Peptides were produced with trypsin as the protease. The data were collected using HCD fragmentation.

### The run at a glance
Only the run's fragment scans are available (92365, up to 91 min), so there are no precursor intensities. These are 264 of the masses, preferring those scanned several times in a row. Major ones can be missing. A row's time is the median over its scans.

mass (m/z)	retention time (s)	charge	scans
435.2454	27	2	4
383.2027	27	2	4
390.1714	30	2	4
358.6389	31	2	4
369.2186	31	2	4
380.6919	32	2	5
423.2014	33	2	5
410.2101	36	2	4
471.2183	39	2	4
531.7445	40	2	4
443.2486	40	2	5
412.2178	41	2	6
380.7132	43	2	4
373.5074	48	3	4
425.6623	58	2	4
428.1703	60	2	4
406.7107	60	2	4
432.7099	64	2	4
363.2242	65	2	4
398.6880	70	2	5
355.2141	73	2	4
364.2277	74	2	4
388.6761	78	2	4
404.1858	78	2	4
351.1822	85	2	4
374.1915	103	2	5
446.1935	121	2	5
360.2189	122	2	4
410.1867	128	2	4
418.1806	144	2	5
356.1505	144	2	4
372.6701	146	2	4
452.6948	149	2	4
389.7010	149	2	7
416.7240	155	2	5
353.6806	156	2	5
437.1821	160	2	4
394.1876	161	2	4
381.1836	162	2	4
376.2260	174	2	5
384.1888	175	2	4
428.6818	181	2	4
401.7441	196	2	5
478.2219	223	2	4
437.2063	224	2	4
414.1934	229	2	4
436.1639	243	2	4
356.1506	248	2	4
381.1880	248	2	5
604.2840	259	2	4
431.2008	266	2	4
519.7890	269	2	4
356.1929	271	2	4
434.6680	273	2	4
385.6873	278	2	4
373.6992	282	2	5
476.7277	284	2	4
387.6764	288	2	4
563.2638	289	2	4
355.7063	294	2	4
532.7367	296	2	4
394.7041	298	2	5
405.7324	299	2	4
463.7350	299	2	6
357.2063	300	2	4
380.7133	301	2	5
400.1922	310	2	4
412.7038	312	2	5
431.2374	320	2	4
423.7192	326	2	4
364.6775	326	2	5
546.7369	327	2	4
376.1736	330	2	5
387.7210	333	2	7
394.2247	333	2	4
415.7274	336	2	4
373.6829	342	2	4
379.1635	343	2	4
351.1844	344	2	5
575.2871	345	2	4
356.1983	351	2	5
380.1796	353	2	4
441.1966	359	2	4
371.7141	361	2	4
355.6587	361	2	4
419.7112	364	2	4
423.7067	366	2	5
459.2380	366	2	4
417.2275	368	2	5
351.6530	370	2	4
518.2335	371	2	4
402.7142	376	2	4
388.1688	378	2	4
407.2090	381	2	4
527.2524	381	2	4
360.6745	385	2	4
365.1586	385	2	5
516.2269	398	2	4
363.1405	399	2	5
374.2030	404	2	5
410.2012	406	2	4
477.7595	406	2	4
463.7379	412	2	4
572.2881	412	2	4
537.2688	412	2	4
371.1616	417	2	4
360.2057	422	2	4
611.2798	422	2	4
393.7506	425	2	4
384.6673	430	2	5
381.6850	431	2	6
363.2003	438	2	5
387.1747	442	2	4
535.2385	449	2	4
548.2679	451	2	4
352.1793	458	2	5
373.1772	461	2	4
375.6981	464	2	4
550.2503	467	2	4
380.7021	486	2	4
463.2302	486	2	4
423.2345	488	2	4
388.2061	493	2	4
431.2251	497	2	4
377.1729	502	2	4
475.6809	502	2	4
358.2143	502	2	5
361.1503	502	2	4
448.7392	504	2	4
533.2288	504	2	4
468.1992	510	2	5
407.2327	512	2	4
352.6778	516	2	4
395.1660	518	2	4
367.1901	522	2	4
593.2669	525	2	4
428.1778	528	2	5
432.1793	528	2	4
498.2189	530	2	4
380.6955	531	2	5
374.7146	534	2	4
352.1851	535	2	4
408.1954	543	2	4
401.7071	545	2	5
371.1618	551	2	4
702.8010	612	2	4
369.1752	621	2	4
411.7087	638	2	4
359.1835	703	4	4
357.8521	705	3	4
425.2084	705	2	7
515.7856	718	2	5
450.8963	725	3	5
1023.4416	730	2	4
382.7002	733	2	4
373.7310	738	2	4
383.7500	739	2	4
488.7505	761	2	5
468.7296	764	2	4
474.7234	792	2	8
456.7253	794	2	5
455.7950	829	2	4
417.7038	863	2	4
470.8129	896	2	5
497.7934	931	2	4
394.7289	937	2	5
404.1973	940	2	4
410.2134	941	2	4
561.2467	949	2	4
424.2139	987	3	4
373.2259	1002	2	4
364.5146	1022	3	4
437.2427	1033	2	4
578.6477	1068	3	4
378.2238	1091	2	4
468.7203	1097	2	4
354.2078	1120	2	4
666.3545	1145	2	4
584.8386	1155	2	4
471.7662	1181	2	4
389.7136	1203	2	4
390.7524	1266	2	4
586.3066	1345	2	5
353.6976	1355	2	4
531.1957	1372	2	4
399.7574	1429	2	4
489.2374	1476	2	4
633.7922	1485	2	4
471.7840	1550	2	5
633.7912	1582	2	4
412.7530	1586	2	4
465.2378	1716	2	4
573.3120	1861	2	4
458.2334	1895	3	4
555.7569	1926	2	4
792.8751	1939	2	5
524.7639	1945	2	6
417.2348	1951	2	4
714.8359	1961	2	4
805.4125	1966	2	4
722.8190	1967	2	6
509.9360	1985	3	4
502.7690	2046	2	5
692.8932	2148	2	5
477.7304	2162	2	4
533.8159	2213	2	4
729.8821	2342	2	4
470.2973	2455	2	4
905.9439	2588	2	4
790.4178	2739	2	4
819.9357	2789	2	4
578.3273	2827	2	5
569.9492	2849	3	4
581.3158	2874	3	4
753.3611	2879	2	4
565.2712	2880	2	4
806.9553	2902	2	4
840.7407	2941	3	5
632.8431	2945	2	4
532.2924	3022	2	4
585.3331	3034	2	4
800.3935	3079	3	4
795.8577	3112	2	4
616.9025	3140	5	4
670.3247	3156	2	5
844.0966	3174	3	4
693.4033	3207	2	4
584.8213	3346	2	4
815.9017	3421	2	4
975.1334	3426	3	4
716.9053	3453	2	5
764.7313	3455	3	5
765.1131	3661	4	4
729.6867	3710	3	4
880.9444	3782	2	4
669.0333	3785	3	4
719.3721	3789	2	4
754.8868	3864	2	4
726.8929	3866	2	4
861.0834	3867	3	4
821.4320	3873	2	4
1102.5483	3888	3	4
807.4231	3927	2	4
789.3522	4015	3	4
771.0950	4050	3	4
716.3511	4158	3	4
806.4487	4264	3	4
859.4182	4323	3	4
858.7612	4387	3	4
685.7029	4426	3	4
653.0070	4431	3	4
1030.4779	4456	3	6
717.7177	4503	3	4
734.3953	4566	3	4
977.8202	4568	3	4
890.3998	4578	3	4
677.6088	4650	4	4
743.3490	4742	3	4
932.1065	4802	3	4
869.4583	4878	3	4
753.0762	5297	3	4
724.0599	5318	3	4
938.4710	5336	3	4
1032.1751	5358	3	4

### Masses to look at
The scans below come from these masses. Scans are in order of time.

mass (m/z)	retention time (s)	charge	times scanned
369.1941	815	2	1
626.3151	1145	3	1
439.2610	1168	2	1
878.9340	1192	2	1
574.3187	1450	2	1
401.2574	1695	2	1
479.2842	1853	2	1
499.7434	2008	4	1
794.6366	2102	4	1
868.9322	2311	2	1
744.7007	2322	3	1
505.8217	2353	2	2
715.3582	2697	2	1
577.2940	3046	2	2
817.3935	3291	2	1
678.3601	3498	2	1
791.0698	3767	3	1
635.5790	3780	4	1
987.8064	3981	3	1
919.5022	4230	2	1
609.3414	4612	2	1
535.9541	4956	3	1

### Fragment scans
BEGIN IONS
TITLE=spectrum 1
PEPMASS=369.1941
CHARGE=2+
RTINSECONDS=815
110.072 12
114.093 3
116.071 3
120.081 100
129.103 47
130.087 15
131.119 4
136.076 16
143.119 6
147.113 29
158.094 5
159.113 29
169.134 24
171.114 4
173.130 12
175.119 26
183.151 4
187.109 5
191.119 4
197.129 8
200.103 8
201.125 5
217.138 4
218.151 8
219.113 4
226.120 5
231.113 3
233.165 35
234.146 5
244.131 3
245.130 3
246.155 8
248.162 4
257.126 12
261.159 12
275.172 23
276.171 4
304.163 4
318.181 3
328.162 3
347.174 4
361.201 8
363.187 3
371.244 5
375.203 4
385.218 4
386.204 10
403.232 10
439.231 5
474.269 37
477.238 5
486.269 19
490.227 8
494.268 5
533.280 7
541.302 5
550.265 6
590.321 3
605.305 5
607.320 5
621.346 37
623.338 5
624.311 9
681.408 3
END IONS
ID: IGFGDTK - 80%; something unlisted - 20%
Marked peaks: 120.08: F immonium; 129.10: y1-H2O+; 130.09: y1-NH3+; 143.12: a2+; 147.11: y1+; 171.11: b2+; 248.16: y2+; 318.18: b3+; 363.19: y3+; 375.20: b4+; 490.23: b5+; 624.31: y6+

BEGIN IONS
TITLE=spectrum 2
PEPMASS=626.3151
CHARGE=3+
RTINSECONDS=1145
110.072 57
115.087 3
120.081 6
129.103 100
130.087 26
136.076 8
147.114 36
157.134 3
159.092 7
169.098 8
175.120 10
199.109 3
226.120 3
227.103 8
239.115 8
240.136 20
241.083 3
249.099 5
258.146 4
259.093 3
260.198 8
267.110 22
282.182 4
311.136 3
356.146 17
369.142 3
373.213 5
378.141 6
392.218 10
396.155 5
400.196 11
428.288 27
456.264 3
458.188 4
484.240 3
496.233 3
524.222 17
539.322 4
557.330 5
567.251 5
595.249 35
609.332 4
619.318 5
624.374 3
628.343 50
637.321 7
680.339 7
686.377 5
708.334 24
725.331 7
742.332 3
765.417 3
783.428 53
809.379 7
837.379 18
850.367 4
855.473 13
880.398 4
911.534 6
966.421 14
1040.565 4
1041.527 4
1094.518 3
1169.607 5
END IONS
ID: HEEQAIEEKPEEPAIK - 99%
Marked peaks: 110.07: H immonium; 129.10: y1-H2O+; 130.09: y1-NH3+; 147.11: y1+; 169.10: internal PA; 199.11: internal PE-CO; 227.10: internal PE; 239.12: a2+; 240.14: internal EK-H2O; 241.08: internal EE-H2O; 249.10: b2-H2O+; 258.15: internal EK; 259.09: internal EE; 260.20: y2+; 267.11: b2+; 282.18: internal PAI; 356.15: internal PEE; 378.14: b3-H2O+; 392.22: y7++; 396.16: b3+; 428.29: y4+; 456.26: y8++; 458.19: internal EEQA; 484.24: internal EEKP; 539.32: y5-H2O+; 557.33: y5+; 567.25: a5+; 595.25: b5+; 637.32: internal PEEPAI; 680.34: a6+; 686.38: y6+; 708.33: b6+; 725.33: b12++; 765.42: y7-H2O+; 783.43: y7+; 809.38: b14++; 837.38: b7+; 966.42: b8+; 1040.57: y9+; 1094.52: b9+; 1169.61: y10+

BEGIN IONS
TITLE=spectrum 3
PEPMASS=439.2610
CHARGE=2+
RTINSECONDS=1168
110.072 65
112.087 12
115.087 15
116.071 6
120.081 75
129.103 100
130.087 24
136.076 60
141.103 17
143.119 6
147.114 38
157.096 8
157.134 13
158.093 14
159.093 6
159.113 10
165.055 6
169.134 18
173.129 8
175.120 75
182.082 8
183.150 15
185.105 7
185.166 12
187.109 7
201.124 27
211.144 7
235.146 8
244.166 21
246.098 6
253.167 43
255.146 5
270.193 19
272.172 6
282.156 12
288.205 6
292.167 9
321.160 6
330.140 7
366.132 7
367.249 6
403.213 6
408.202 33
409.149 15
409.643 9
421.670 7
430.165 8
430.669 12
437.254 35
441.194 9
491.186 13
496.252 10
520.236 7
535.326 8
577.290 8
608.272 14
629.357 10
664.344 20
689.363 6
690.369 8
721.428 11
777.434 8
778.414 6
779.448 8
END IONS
ID: GVSVYKPK - 40%; something unlisted - 60%
Marked peaks: 129.10: a2+; 130.09: y1-NH3+; 136.08: Y immonium; 147.11: y1+; 157.10: b2+; 244.17: y2+; 535.33: y4+; 721.43: y6+

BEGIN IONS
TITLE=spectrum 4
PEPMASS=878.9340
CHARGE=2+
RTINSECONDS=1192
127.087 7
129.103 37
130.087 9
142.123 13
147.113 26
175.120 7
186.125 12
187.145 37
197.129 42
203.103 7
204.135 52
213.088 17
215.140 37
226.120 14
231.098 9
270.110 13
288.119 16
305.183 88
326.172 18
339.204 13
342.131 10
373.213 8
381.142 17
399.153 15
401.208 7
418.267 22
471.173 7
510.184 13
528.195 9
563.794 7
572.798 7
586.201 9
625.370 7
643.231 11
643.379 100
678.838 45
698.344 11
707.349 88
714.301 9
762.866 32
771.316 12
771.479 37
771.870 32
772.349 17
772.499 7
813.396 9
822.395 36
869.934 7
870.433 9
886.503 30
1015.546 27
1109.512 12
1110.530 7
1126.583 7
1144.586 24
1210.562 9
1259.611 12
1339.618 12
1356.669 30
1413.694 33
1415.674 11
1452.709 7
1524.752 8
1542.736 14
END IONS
ID: ITEGPDEEDKPQITGK - 99%
Marked peaks: 129.10: y1-H2O+; 130.09: y1-NH3+; 147.11: y1+; 186.13: y2-H2O+; 187.15: a2+; 197.13: b2-H2O+; 203.10: internal TE-CO; 204.14: y2+; 213.09: internal PD; 215.14: b2+; 226.12: internal PQ; 231.10: internal TE; 270.11: internal GPD; 288.12: internal TEG; 305.18: y3+; 326.17: b3-H2O+; 339.20: internal PQI; 342.13: internal PDE; 399.15: internal EGPD; 401.21: b4+; 418.27: y4+; 471.17: internal PDEE; 563.79: y10-H2O++; 572.80: y10++; 586.20: internal PDEED; 625.37: y6-H2O+; 643.38: y6+; 678.84: y12++; 698.34: y13-H2O++; 707.35: y13++; 714.30: internal PDEEDK; 762.87: y14-H2O++; 771.48: y7+; 771.87: y14++; 813.40: y15-H2O++; 822.40: y15++; 869.93: prec-H2O++; 870.43: prec-H2O++ isotope; 886.50: y8+; 1015.55: y9+; 1126.58: y10-H2O+; 1144.59: y10+; 1259.61: y11+; 1339.62: b12+; 1356.67: y12+; 1413.69: y13+; 1542.74: y14+

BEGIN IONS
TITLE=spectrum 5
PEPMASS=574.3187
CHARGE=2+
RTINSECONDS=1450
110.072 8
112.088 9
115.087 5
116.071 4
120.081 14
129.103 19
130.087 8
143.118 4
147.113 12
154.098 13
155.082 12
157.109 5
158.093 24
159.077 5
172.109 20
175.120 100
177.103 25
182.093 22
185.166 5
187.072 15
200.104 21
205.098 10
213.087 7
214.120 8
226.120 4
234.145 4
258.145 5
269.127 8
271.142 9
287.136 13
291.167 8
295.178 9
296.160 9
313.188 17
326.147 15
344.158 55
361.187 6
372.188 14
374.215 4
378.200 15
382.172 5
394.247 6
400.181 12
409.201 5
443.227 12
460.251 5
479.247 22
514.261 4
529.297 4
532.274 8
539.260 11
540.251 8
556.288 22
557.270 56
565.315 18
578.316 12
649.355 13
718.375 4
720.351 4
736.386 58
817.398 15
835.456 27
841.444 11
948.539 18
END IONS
ID: QALVSAVTSGSK - 99%
Marked peaks: 129.10: y1-H2O+; 130.09: y1-NH3+; 147.11: y1+; 172.11: a2+; 182.09: b2-H2O+; 200.10: b2+; 234.15: y2+; 258.15: internal VSA; 291.17: y3+; 295.18: b3-H2O+; 296.16: b3-NH3+; 313.19: b3+; 378.20: y4+; 394.25: b4-H2O+; 479.25: y5+; 565.32: prec-H2O++; 578.32: y6+; 649.36: y7+; 718.38: y8-H2O+; 736.39: y8+; 835.46: y9+; 948.54: y10+

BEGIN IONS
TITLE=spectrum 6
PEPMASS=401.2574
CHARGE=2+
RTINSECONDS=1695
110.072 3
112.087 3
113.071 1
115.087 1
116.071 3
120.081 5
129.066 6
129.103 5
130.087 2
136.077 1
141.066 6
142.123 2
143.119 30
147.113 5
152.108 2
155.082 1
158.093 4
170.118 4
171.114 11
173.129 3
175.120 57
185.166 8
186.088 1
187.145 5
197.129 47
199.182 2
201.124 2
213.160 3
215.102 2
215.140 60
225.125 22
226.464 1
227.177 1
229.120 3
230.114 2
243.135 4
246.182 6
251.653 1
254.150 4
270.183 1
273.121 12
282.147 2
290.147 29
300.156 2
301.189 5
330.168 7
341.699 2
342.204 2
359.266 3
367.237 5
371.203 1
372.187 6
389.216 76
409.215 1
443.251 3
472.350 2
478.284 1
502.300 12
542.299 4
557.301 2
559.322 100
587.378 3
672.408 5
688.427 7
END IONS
ID: ITDIIVK - 95%
Marked peaks: 129.10: y1-H2O+; 130.09: y1-NH3+; 147.11: y1+; 187.15: a2+; 197.13: b2-H2O+; 215.14: b2+; 246.18: y2+; 330.17: b3+; 342.20: internal DII; 359.27: y3+; 443.25: b4+; 472.35: y4+; 587.38: y5+; 688.43: y6+

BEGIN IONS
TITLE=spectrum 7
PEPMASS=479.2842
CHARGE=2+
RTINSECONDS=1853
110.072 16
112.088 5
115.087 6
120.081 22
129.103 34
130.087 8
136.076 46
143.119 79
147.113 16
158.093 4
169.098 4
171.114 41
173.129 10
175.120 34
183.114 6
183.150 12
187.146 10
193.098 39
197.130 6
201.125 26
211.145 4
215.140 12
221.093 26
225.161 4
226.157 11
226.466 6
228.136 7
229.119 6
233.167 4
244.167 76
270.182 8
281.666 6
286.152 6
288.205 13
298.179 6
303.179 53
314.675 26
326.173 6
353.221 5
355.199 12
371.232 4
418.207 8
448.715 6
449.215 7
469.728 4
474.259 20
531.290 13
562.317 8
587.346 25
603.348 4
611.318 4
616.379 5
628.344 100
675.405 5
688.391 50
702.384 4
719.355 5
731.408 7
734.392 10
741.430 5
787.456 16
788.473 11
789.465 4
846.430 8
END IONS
ID: GLVTITEPK - 99%
Marked peaks: 129.10: y1-H2O+; 130.09: y1-NH3+; 143.12: a2+; 147.11: y1+; 171.11: b2+; 226.16: y2-H2O+; 229.12: y4-NH3++; 244.17: y2+; 270.18: b3+; 353.22: b4-H2O+; 355.20: y3-H2O+; 371.23: b4+; 474.26: y4+; 587.35: y5+; 688.39: y6+; 787.46: y7+

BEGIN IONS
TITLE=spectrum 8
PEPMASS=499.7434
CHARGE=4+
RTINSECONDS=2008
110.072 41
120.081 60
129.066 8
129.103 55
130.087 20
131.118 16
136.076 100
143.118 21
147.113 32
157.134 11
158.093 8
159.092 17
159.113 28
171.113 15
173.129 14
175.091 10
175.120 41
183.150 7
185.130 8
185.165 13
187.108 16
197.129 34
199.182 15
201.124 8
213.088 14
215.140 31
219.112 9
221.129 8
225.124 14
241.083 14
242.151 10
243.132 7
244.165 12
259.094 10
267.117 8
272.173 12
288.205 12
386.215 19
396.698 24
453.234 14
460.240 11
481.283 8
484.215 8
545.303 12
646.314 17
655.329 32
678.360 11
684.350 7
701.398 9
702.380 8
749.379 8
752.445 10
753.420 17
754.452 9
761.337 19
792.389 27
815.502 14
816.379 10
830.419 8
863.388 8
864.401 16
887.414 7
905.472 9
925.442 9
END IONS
ID: ELEEEYNALIHSQQHR - 90%
Marked peaks: 110.07: H immonium; 136.08: Y immonium; 158.09: y1-NH3+; 175.12: y1+; 215.14: a2+; 219.11: y5+++; 225.12: b2-H2O+; 243.13: b2+; 396.70: y6++; 453.23: y7++; 545.30: y9++; 655.33: y5+; 792.39: y6+; 905.47: y7+; 925.44: y15-NH3++

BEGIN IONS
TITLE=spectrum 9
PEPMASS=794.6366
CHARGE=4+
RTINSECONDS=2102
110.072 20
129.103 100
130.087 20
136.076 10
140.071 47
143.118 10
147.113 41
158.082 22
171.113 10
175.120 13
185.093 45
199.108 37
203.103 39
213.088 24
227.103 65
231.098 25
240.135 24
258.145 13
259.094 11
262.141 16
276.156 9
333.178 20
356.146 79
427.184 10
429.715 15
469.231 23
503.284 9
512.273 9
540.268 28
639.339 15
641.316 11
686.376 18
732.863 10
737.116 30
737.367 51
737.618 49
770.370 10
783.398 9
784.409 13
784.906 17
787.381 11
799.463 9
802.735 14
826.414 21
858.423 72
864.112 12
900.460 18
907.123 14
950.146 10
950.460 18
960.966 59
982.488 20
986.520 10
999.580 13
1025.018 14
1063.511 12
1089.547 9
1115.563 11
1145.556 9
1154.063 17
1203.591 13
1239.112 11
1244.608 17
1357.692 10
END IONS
ID: ETPEELAVEEKPEEPAIE[Methyl]EKPEEPVADK - 30%; ETPEELAVEEKPEEPAIEE[Methyl]KPEEPVADK - 30%; ETPEELAVEEKPEEPAIEEK[Methyl]PEEPVADK - 15%; ETPEELAVEEKPE[Methyl]EPAIEEKPEEPVADK - 5%; something unlisted - 20%
Marked peaks, assuming the first: 129.10: y1-H2O+; 130.09: y1-NH3+; 147.11: y1+; 203.10: a2+; 213.09: b2-H2O+; 231.10: b2+; 262.14: y2+; 333.18: y3+; 356.15: internal PEE; 427.18: internal EEPA; 469.23: internal PEEL; 512.27: y5-NH3+; 540.27: internal PEELA; 639.34: internal PEELAV; 641.32: y6-NH3+; 737.12: y26++++; 737.37: y26++++ isotope; 737.62: y26++++ 2nd isotope; 770.37: b7+; 783.40: y14++; 787.38: y7+; 802.74: y21+++; 826.41: y22+++; 864.11: y23+++; 907.12: y24+++; 950.15: y25+++; 960.97: y17++; 982.49: y26+++; 1025.02: y18++; 1089.55: y19++; 1145.56: y20-NH3++; 1154.06: y20++; 1203.59: y21++; 1239.11: y22++

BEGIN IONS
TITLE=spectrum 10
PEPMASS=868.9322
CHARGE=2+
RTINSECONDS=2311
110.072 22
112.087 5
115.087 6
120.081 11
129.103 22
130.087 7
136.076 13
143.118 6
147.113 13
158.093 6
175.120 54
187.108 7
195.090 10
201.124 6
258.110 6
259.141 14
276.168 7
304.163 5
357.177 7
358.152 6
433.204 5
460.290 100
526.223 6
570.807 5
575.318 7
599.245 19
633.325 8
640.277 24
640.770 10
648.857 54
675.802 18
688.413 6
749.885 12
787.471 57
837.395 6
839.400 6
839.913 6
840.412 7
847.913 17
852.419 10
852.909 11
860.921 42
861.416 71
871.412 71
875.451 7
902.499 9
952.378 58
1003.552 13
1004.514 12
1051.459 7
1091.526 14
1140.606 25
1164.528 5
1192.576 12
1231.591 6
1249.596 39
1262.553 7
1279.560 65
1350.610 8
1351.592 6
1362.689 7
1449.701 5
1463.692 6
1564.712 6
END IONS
ID: VSTSLGTSEELTVEER - 99%
Marked peaks: 112.09: R-NH3 immonium; 158.09: y1-NH3+; 175.12: y1+; 187.11: b2+; 304.16: y2+; 357.18: b4-H2O+; 433.20: y3+; 633.33: y5+; 875.45: y7+; 1091.53: y9+; 1192.58: y10+; 1231.59: y11-H2O+; 1249.60: y11+; 1362.69: y12+; 1449.70: y13+

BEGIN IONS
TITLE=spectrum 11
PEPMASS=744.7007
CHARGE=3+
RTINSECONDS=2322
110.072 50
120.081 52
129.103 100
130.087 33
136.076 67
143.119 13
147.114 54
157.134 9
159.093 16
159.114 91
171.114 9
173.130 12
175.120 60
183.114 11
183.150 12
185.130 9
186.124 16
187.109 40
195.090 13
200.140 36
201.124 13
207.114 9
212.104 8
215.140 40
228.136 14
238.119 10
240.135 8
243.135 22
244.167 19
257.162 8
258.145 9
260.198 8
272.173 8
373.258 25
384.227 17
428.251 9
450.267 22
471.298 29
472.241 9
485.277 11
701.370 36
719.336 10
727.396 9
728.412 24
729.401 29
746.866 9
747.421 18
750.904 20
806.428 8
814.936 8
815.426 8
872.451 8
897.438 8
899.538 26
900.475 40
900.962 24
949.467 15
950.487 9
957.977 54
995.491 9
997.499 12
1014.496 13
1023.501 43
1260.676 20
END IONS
ID: SVMN[Deamidated]GNQVSSVNDFPVQRPR - 40%; SVMNGN[Deamidated]QVSSVNDFPVQRPR - 35%; SVMNGNQ[Deamidated]VSSVNDFPVQRPR - 15%
Marked peaks, assuming the first: 120.08: F immonium; 159.11: a2+; 175.12: y1+; 187.11: b2+; 272.17: y2+; 450.27: y7++; 701.37: y12++; 750.90: y13++; 806.43: y14-NH3++; 814.94: y14++; 949.47: y17-NH3++; 957.98: y17++; 1014.50: y18-H2O++; 1023.50: y18++

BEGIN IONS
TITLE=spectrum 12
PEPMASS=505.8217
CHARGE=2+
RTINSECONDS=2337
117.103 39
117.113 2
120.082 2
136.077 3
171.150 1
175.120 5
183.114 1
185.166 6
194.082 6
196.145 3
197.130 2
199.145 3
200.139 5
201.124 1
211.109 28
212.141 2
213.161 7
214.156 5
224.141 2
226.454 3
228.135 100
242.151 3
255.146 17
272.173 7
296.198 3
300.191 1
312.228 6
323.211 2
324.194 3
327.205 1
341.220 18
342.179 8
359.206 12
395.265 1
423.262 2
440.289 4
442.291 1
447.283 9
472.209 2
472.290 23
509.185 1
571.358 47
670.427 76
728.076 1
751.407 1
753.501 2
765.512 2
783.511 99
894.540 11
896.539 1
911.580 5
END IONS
ID: VQIVVISPR - 99%
Marked peaks: 171.15: internal VV-CO; 175.12: y1+; 183.11: internal IS-H2O; 185.17: internal IV-CO; 199.15: internal VV; 200.14: a2+; 201.12: internal IS; 211.11: b2-NH3+; 213.16: internal IV; 214.16: internal QI-CO; 228.14: b2+; 242.15: internal QI; 255.15: y2-NH3+; 272.17: y2+; 300.19: internal VIS; 312.23: internal IVV; 323.21: b3-H2O+; 324.19: b3-NH3+; 327.21: y6-NH3++; 341.22: b3+; 342.18: y3-NH3+; 359.21: y3+; 423.26: b4-NH3+; 440.29: b4+; 447.28: y8-H2O++; 472.29: y4+; 571.36: y5+; 670.43: y6+; 783.51: y7+; 894.54: y8-NH3+; 911.58: y8+

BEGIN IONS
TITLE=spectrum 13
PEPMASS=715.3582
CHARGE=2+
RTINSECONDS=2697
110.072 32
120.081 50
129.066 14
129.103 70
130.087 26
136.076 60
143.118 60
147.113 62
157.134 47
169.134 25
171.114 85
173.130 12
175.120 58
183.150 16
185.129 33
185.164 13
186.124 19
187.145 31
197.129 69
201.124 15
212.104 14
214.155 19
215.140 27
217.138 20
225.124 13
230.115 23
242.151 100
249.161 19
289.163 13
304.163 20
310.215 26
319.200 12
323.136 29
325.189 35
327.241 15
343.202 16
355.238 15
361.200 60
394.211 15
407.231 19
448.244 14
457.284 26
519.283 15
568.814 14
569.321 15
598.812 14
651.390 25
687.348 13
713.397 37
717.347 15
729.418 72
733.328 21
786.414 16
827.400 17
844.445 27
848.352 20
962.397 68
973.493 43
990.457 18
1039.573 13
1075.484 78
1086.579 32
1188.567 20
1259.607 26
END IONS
ID: AVAILNDEQDWR - 99%
Marked peaks: 143.12: a2+; 171.11: b2+; 175.12: y1+; 214.16: a3+; 242.15: b3+; 327.24: a4+; 355.24: b4+; 361.20: y2+; 733.33: y5+; 848.35: y6+; 962.40: y7+; 1075.48: y8+; 1188.57: y9+; 1259.61: y10+

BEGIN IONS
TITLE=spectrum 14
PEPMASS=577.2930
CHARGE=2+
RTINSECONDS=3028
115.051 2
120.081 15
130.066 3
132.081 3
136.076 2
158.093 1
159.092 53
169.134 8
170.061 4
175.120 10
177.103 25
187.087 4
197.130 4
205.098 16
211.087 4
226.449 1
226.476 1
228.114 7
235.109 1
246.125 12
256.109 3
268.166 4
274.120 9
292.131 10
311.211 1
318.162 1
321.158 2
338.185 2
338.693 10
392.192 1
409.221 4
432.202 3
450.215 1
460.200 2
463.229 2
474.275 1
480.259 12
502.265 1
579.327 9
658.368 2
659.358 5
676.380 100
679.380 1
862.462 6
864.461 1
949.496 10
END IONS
ID: GFSWPVAAYR - 99%
Marked peaks: 120.08: F immonium; 136.08: Y immonium; 158.09: y1-NH3+; 159.09: W immonium; 169.13: internal PV-CO; 175.12: y1+; 177.10: a2+; 187.09: b2-H2O+; 197.13: internal PV; 205.10: b2+; 235.11: internal FS; 268.17: internal PVA; 274.12: b3-H2O+; 292.13: b3+; 321.16: y2-NH3+; 338.19: y2+; 338.69: y6++; 392.19: y3-NH3+; 409.22: y3+; 460.20: b4-H2O+; 463.23: y4-NH3+; 480.26: y4+; 579.33: y5+; 659.36: y6-NH3+; 676.38: y6+; 862.46: y7+; 949.50: y8+

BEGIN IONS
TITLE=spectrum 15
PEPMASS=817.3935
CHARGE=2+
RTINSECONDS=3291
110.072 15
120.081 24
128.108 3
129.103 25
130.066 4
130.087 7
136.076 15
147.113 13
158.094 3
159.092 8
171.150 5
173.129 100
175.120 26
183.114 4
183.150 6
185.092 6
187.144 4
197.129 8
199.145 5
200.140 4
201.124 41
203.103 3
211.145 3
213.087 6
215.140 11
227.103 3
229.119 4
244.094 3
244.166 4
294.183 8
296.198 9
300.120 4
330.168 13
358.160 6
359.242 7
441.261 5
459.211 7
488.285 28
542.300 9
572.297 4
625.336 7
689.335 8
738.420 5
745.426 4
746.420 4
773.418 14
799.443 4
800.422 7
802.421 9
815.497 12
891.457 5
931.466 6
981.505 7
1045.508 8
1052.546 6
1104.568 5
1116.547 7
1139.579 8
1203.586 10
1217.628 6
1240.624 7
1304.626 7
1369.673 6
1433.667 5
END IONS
ID: TVETSANELM[Oxidation]TFFK - 99%
Marked peaks: 120.08: F immonium; 129.10: y1-H2O+; 130.09: y1-NH3+; 147.11: y1+; 173.13: a2+; 183.11: b2-H2O+; 201.12: b2+; 229.12: internal VE; 244.09: internal NE; 294.18: y2+; 330.17: b3+; 542.30: y4+; 625.34: y5-CH4SO+; 689.34: y5+; 738.42: y6-CH4SO+; 802.42: y6+; 931.47: y7+; 981.51: y8-CH4SO+; 1045.51: y8+; 1052.55: y9-CH4SO+; 1116.55: y9+; 1139.58: y10-CH4SO+; 1203.59: y10+; 1240.62: y11-CH4SO+; 1304.63: y11+; 1369.67: y12-CH4SO+; 1433.67: y12+

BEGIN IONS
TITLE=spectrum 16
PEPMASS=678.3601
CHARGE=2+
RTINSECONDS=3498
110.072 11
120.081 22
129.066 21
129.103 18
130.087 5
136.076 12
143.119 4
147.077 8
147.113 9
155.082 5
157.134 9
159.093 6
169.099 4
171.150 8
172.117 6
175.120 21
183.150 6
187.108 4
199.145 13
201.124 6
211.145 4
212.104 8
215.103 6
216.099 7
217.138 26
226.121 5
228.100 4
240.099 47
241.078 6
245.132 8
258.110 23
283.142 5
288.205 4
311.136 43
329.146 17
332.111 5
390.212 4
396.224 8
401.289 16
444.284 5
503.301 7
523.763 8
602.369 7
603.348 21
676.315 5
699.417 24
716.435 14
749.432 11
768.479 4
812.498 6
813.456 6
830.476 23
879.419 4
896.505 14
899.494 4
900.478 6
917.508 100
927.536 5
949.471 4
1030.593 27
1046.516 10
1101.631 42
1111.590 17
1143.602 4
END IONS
ID: MISQFFVLSQR - 99%
Marked peaks: 120.08: F immonium; 175.12: y1+; 217.14: a2+; 245.13: b2+; 390.21: y3+; 503.30: y4+; 602.37: y5+; 749.43: y6+; 896.51: y7+; 1111.59: y9+

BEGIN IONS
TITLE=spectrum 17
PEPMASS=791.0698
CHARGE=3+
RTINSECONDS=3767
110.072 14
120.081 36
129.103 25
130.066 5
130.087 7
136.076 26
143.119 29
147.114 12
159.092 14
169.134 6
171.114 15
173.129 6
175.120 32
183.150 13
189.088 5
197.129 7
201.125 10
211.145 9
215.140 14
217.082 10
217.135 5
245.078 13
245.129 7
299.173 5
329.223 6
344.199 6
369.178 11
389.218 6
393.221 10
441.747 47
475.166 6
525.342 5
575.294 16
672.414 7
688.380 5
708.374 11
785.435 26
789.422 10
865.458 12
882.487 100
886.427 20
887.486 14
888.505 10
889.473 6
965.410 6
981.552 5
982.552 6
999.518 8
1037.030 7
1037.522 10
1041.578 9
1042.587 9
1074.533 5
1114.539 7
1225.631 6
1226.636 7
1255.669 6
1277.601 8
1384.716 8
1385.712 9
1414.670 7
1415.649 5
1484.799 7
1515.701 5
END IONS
ID: GIQPFVTLTHYDIPQELEDR - 90%
Marked peaks: 110.07: H immonium; 120.08: F immonium; 136.08: Y immonium; 143.12: a2+; 171.11: b2+; 175.12: y1+; 299.17: b3+; 344.20: internal PFV; 886.43: y7+; 999.52: y8+; 1037.03: y17++; 1114.54: y9+; 1277.60: y10+; 1414.67: y11+; 1515.70: y12+

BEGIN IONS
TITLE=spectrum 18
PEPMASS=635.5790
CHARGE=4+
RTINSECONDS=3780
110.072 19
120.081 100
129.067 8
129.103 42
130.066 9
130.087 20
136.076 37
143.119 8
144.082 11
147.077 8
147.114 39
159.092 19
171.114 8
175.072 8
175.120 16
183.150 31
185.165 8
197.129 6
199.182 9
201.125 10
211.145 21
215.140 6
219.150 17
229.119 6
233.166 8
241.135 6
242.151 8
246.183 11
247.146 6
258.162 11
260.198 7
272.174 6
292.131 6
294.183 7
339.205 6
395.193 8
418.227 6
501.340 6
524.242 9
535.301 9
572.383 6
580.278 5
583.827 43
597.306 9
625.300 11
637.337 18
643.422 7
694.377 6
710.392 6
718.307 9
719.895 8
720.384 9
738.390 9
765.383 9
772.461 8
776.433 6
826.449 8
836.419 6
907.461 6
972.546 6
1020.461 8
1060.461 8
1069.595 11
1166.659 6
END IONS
ID: SSSNPLQFQLFVDHITGHLGDVK - 60%; something unlisted - 40%
Marked peaks: 110.07: H immonium; 120.08: F immonium; 129.10: y1-H2O+; 130.09: y1-NH3+; 147.08: a2+; 147.11: y1+; 175.07: b2+; 246.18: y2+; 339.21: internal PLQ; 637.34: y12-NH3++; 765.38: b21+++; 826.45: y8+
Likely also present: LGYGAYIPPAEEAAVAALK, charge 3, m/z 635.34; its peaks: 171.11: b2+; 260.20: y2+; 501.34: y5+; 572.38: y6+; 625.30: b6+; 643.42: y7+; 738.39: b7+; 772.46: y8+; 972.55: y10+; 1069.60: y11+

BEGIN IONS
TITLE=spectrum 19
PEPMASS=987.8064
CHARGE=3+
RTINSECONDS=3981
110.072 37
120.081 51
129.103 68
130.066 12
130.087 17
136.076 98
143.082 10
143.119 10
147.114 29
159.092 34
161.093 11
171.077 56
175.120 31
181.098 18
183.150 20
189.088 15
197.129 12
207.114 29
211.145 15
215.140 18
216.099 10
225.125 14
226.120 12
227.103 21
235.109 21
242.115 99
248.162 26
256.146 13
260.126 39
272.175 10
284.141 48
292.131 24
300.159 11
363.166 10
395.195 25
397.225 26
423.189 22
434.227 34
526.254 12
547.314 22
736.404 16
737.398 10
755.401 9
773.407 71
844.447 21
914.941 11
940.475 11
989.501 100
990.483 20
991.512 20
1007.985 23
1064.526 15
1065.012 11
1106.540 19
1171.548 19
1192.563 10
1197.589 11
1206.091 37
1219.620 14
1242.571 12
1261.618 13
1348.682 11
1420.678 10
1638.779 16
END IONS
ID: STAYQPWIWTAGNHEIDFAPEIGETK - 50%; STAYQPWIWTAGNHELDFAPEIGETK - 50%
Marked peaks, assuming the first: 110.07: H immonium; 120.08: F immonium; 129.10: y1-H2O+; 130.09: y1-NH3+; 136.08: Y immonium; 147.11: y1+; 159.09: W immonium; 161.09: a2+; 171.08: b2-H2O+; 189.09: b2+; 207.11: internal AY-CO; 226.12: internal QP; 227.10: internal PE; 235.11: internal AY; 242.12: b3-H2O+; 248.16: y2+; 256.15: internal PW-CO; 260.13: b3+; 284.14: internal PW; 292.13: internal YQ; 300.16: internal EIG; 363.17: internal AYQ; 395.20: a4+; 397.23: internal PWI; 423.19: b4+; 434.23: y4+; 526.25: internal PEIGE; 547.31: y5+; 755.40: y7-H2O+; 773.41: y7+; 844.45: y8+; 914.94: y17++; 991.51: y9+; 1007.99: y18++; 1064.53: y19++; 1106.54: y10+; 1197.59: y21-NH3++; 1206.09: y21++; 1219.62: y11+; 1261.62: y22-NH3++; 1348.68: y12+; 1638.78: y15-H2O+

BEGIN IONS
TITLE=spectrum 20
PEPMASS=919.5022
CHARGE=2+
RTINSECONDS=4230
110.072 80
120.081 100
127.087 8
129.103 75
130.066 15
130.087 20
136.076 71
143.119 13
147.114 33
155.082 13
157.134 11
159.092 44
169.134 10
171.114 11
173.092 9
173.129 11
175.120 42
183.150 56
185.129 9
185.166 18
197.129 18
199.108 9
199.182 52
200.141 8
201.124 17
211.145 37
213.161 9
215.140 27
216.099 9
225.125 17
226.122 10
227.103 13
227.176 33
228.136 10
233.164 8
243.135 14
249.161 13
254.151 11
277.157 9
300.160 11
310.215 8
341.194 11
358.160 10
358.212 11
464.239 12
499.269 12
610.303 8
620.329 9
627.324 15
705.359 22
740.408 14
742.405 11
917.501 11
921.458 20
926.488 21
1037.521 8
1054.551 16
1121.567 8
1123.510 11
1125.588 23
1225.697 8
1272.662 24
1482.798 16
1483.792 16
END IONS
ID: LIEPIFAQWIQSAHGK - 99%
Marked peaks: 110.07: H immonium; 120.08: F immonium; 129.10: y1-H2O+; 130.09: y1-NH3+; 147.11: y1+; 159.09: W immonium; 183.15: internal PI-CO; 199.11: internal EP-CO; 199.18: a2+; 211.15: internal PI; 215.14: internal IE-CO; 216.10: internal QS; 225.13: internal IE-H2O; 227.10: internal EP; 227.18: b2+; 243.14: internal IE; 341.19: y3+; 358.21: internal PIF; 499.27: y5+; 610.30: y6-NH3+; 627.32: y6+; 740.41: y7+; 926.49: y8+; 1037.52: y9-NH3+; 1054.55: y9+; 1125.59: y10+; 1272.66: y11+; 1482.80: y13+; 1483.79: y13+ isotope

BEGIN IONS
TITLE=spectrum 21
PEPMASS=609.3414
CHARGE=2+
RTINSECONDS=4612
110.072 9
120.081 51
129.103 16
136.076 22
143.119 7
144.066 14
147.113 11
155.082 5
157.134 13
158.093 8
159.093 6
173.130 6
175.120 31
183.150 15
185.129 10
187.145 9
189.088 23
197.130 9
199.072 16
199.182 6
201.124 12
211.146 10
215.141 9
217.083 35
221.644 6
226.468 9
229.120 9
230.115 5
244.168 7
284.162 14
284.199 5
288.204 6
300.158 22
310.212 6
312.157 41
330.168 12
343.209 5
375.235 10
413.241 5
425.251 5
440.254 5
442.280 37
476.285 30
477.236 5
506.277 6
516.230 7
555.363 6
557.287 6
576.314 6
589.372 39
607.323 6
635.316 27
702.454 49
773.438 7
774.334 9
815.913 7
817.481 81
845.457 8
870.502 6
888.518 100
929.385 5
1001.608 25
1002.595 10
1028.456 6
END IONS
ID: DTIADLLTSIR - 99%
Marked peaks: 157.13: internal IA-CO; 158.09: y1-NH3+; 173.13: internal SI-CO; 175.12: y1+; 185.13: internal IA; 187.15: internal TI-CO; 189.09: a2+; 197.13: internal TI-H2O; 199.07: b2-H2O+; 201.12: internal SI; 215.14: internal TI; 217.08: b2+; 229.12: internal DL; 288.20: y2+; 300.16: internal IAD; 312.16: b3-H2O+; 330.17: b3+; 375.24: y3+; 413.24: internal IADL; 476.29: y4+; 516.23: b5+; 589.37: y5+; 702.45: y6+; 817.48: y7+; 870.50: y8-H2O+; 888.52: y8+; 1001.61: y9+

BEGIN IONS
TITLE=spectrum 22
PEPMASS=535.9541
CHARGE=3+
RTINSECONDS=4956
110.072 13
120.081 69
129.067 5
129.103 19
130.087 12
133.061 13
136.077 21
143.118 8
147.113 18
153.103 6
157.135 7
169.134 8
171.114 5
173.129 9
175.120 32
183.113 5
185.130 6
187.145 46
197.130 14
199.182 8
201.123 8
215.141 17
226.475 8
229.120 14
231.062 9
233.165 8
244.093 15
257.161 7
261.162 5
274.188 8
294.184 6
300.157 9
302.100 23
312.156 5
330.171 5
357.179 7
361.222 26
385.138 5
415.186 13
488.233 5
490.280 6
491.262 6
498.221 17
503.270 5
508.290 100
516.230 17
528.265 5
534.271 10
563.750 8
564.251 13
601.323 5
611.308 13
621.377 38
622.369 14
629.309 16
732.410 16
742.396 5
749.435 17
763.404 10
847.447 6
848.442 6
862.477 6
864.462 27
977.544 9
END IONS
ID: not identified

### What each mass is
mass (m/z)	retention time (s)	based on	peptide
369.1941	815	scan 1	IGFGDTK (uncertain)
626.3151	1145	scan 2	HEEQAIEEKPEEPAIK
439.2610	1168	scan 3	GVSVYKPK (only a guess)
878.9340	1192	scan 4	ITEGPDEEDKPQITGK
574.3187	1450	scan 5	QALVSAVTSGSK
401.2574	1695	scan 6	ITDIIVK
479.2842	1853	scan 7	GLVTITEPK
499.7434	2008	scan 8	ELEEEYNALIHSQQHR
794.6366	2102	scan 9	ETPEELAVEEKPEEPAIE[Methyl]EKPEEPVADK (only a guess)
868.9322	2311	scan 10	VSTSLGTSEELTVEER
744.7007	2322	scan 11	SVMN[Deamidated]GNQVSSVNDFPVQRPR (uncertain)
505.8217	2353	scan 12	VQIVVISPR
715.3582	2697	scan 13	AVAILNDEQDWR
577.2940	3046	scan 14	GFSWPVAAYR
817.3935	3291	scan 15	TVETSANELM[Oxidation]TFFK
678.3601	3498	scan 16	MISQFFVLSQR
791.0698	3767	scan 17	GIQPFVTLTHYDIPQELEDR
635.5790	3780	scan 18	SSSNPLQFQLFVDHITGHLGDVK (uncertain)
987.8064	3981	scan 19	STAYQPWIWTAGNHEIDFAPEIGETK (I or L uncertain)
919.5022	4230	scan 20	LIEPIFAQWIQSAHGK
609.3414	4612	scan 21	DTIADLLTSIR
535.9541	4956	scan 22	not assigned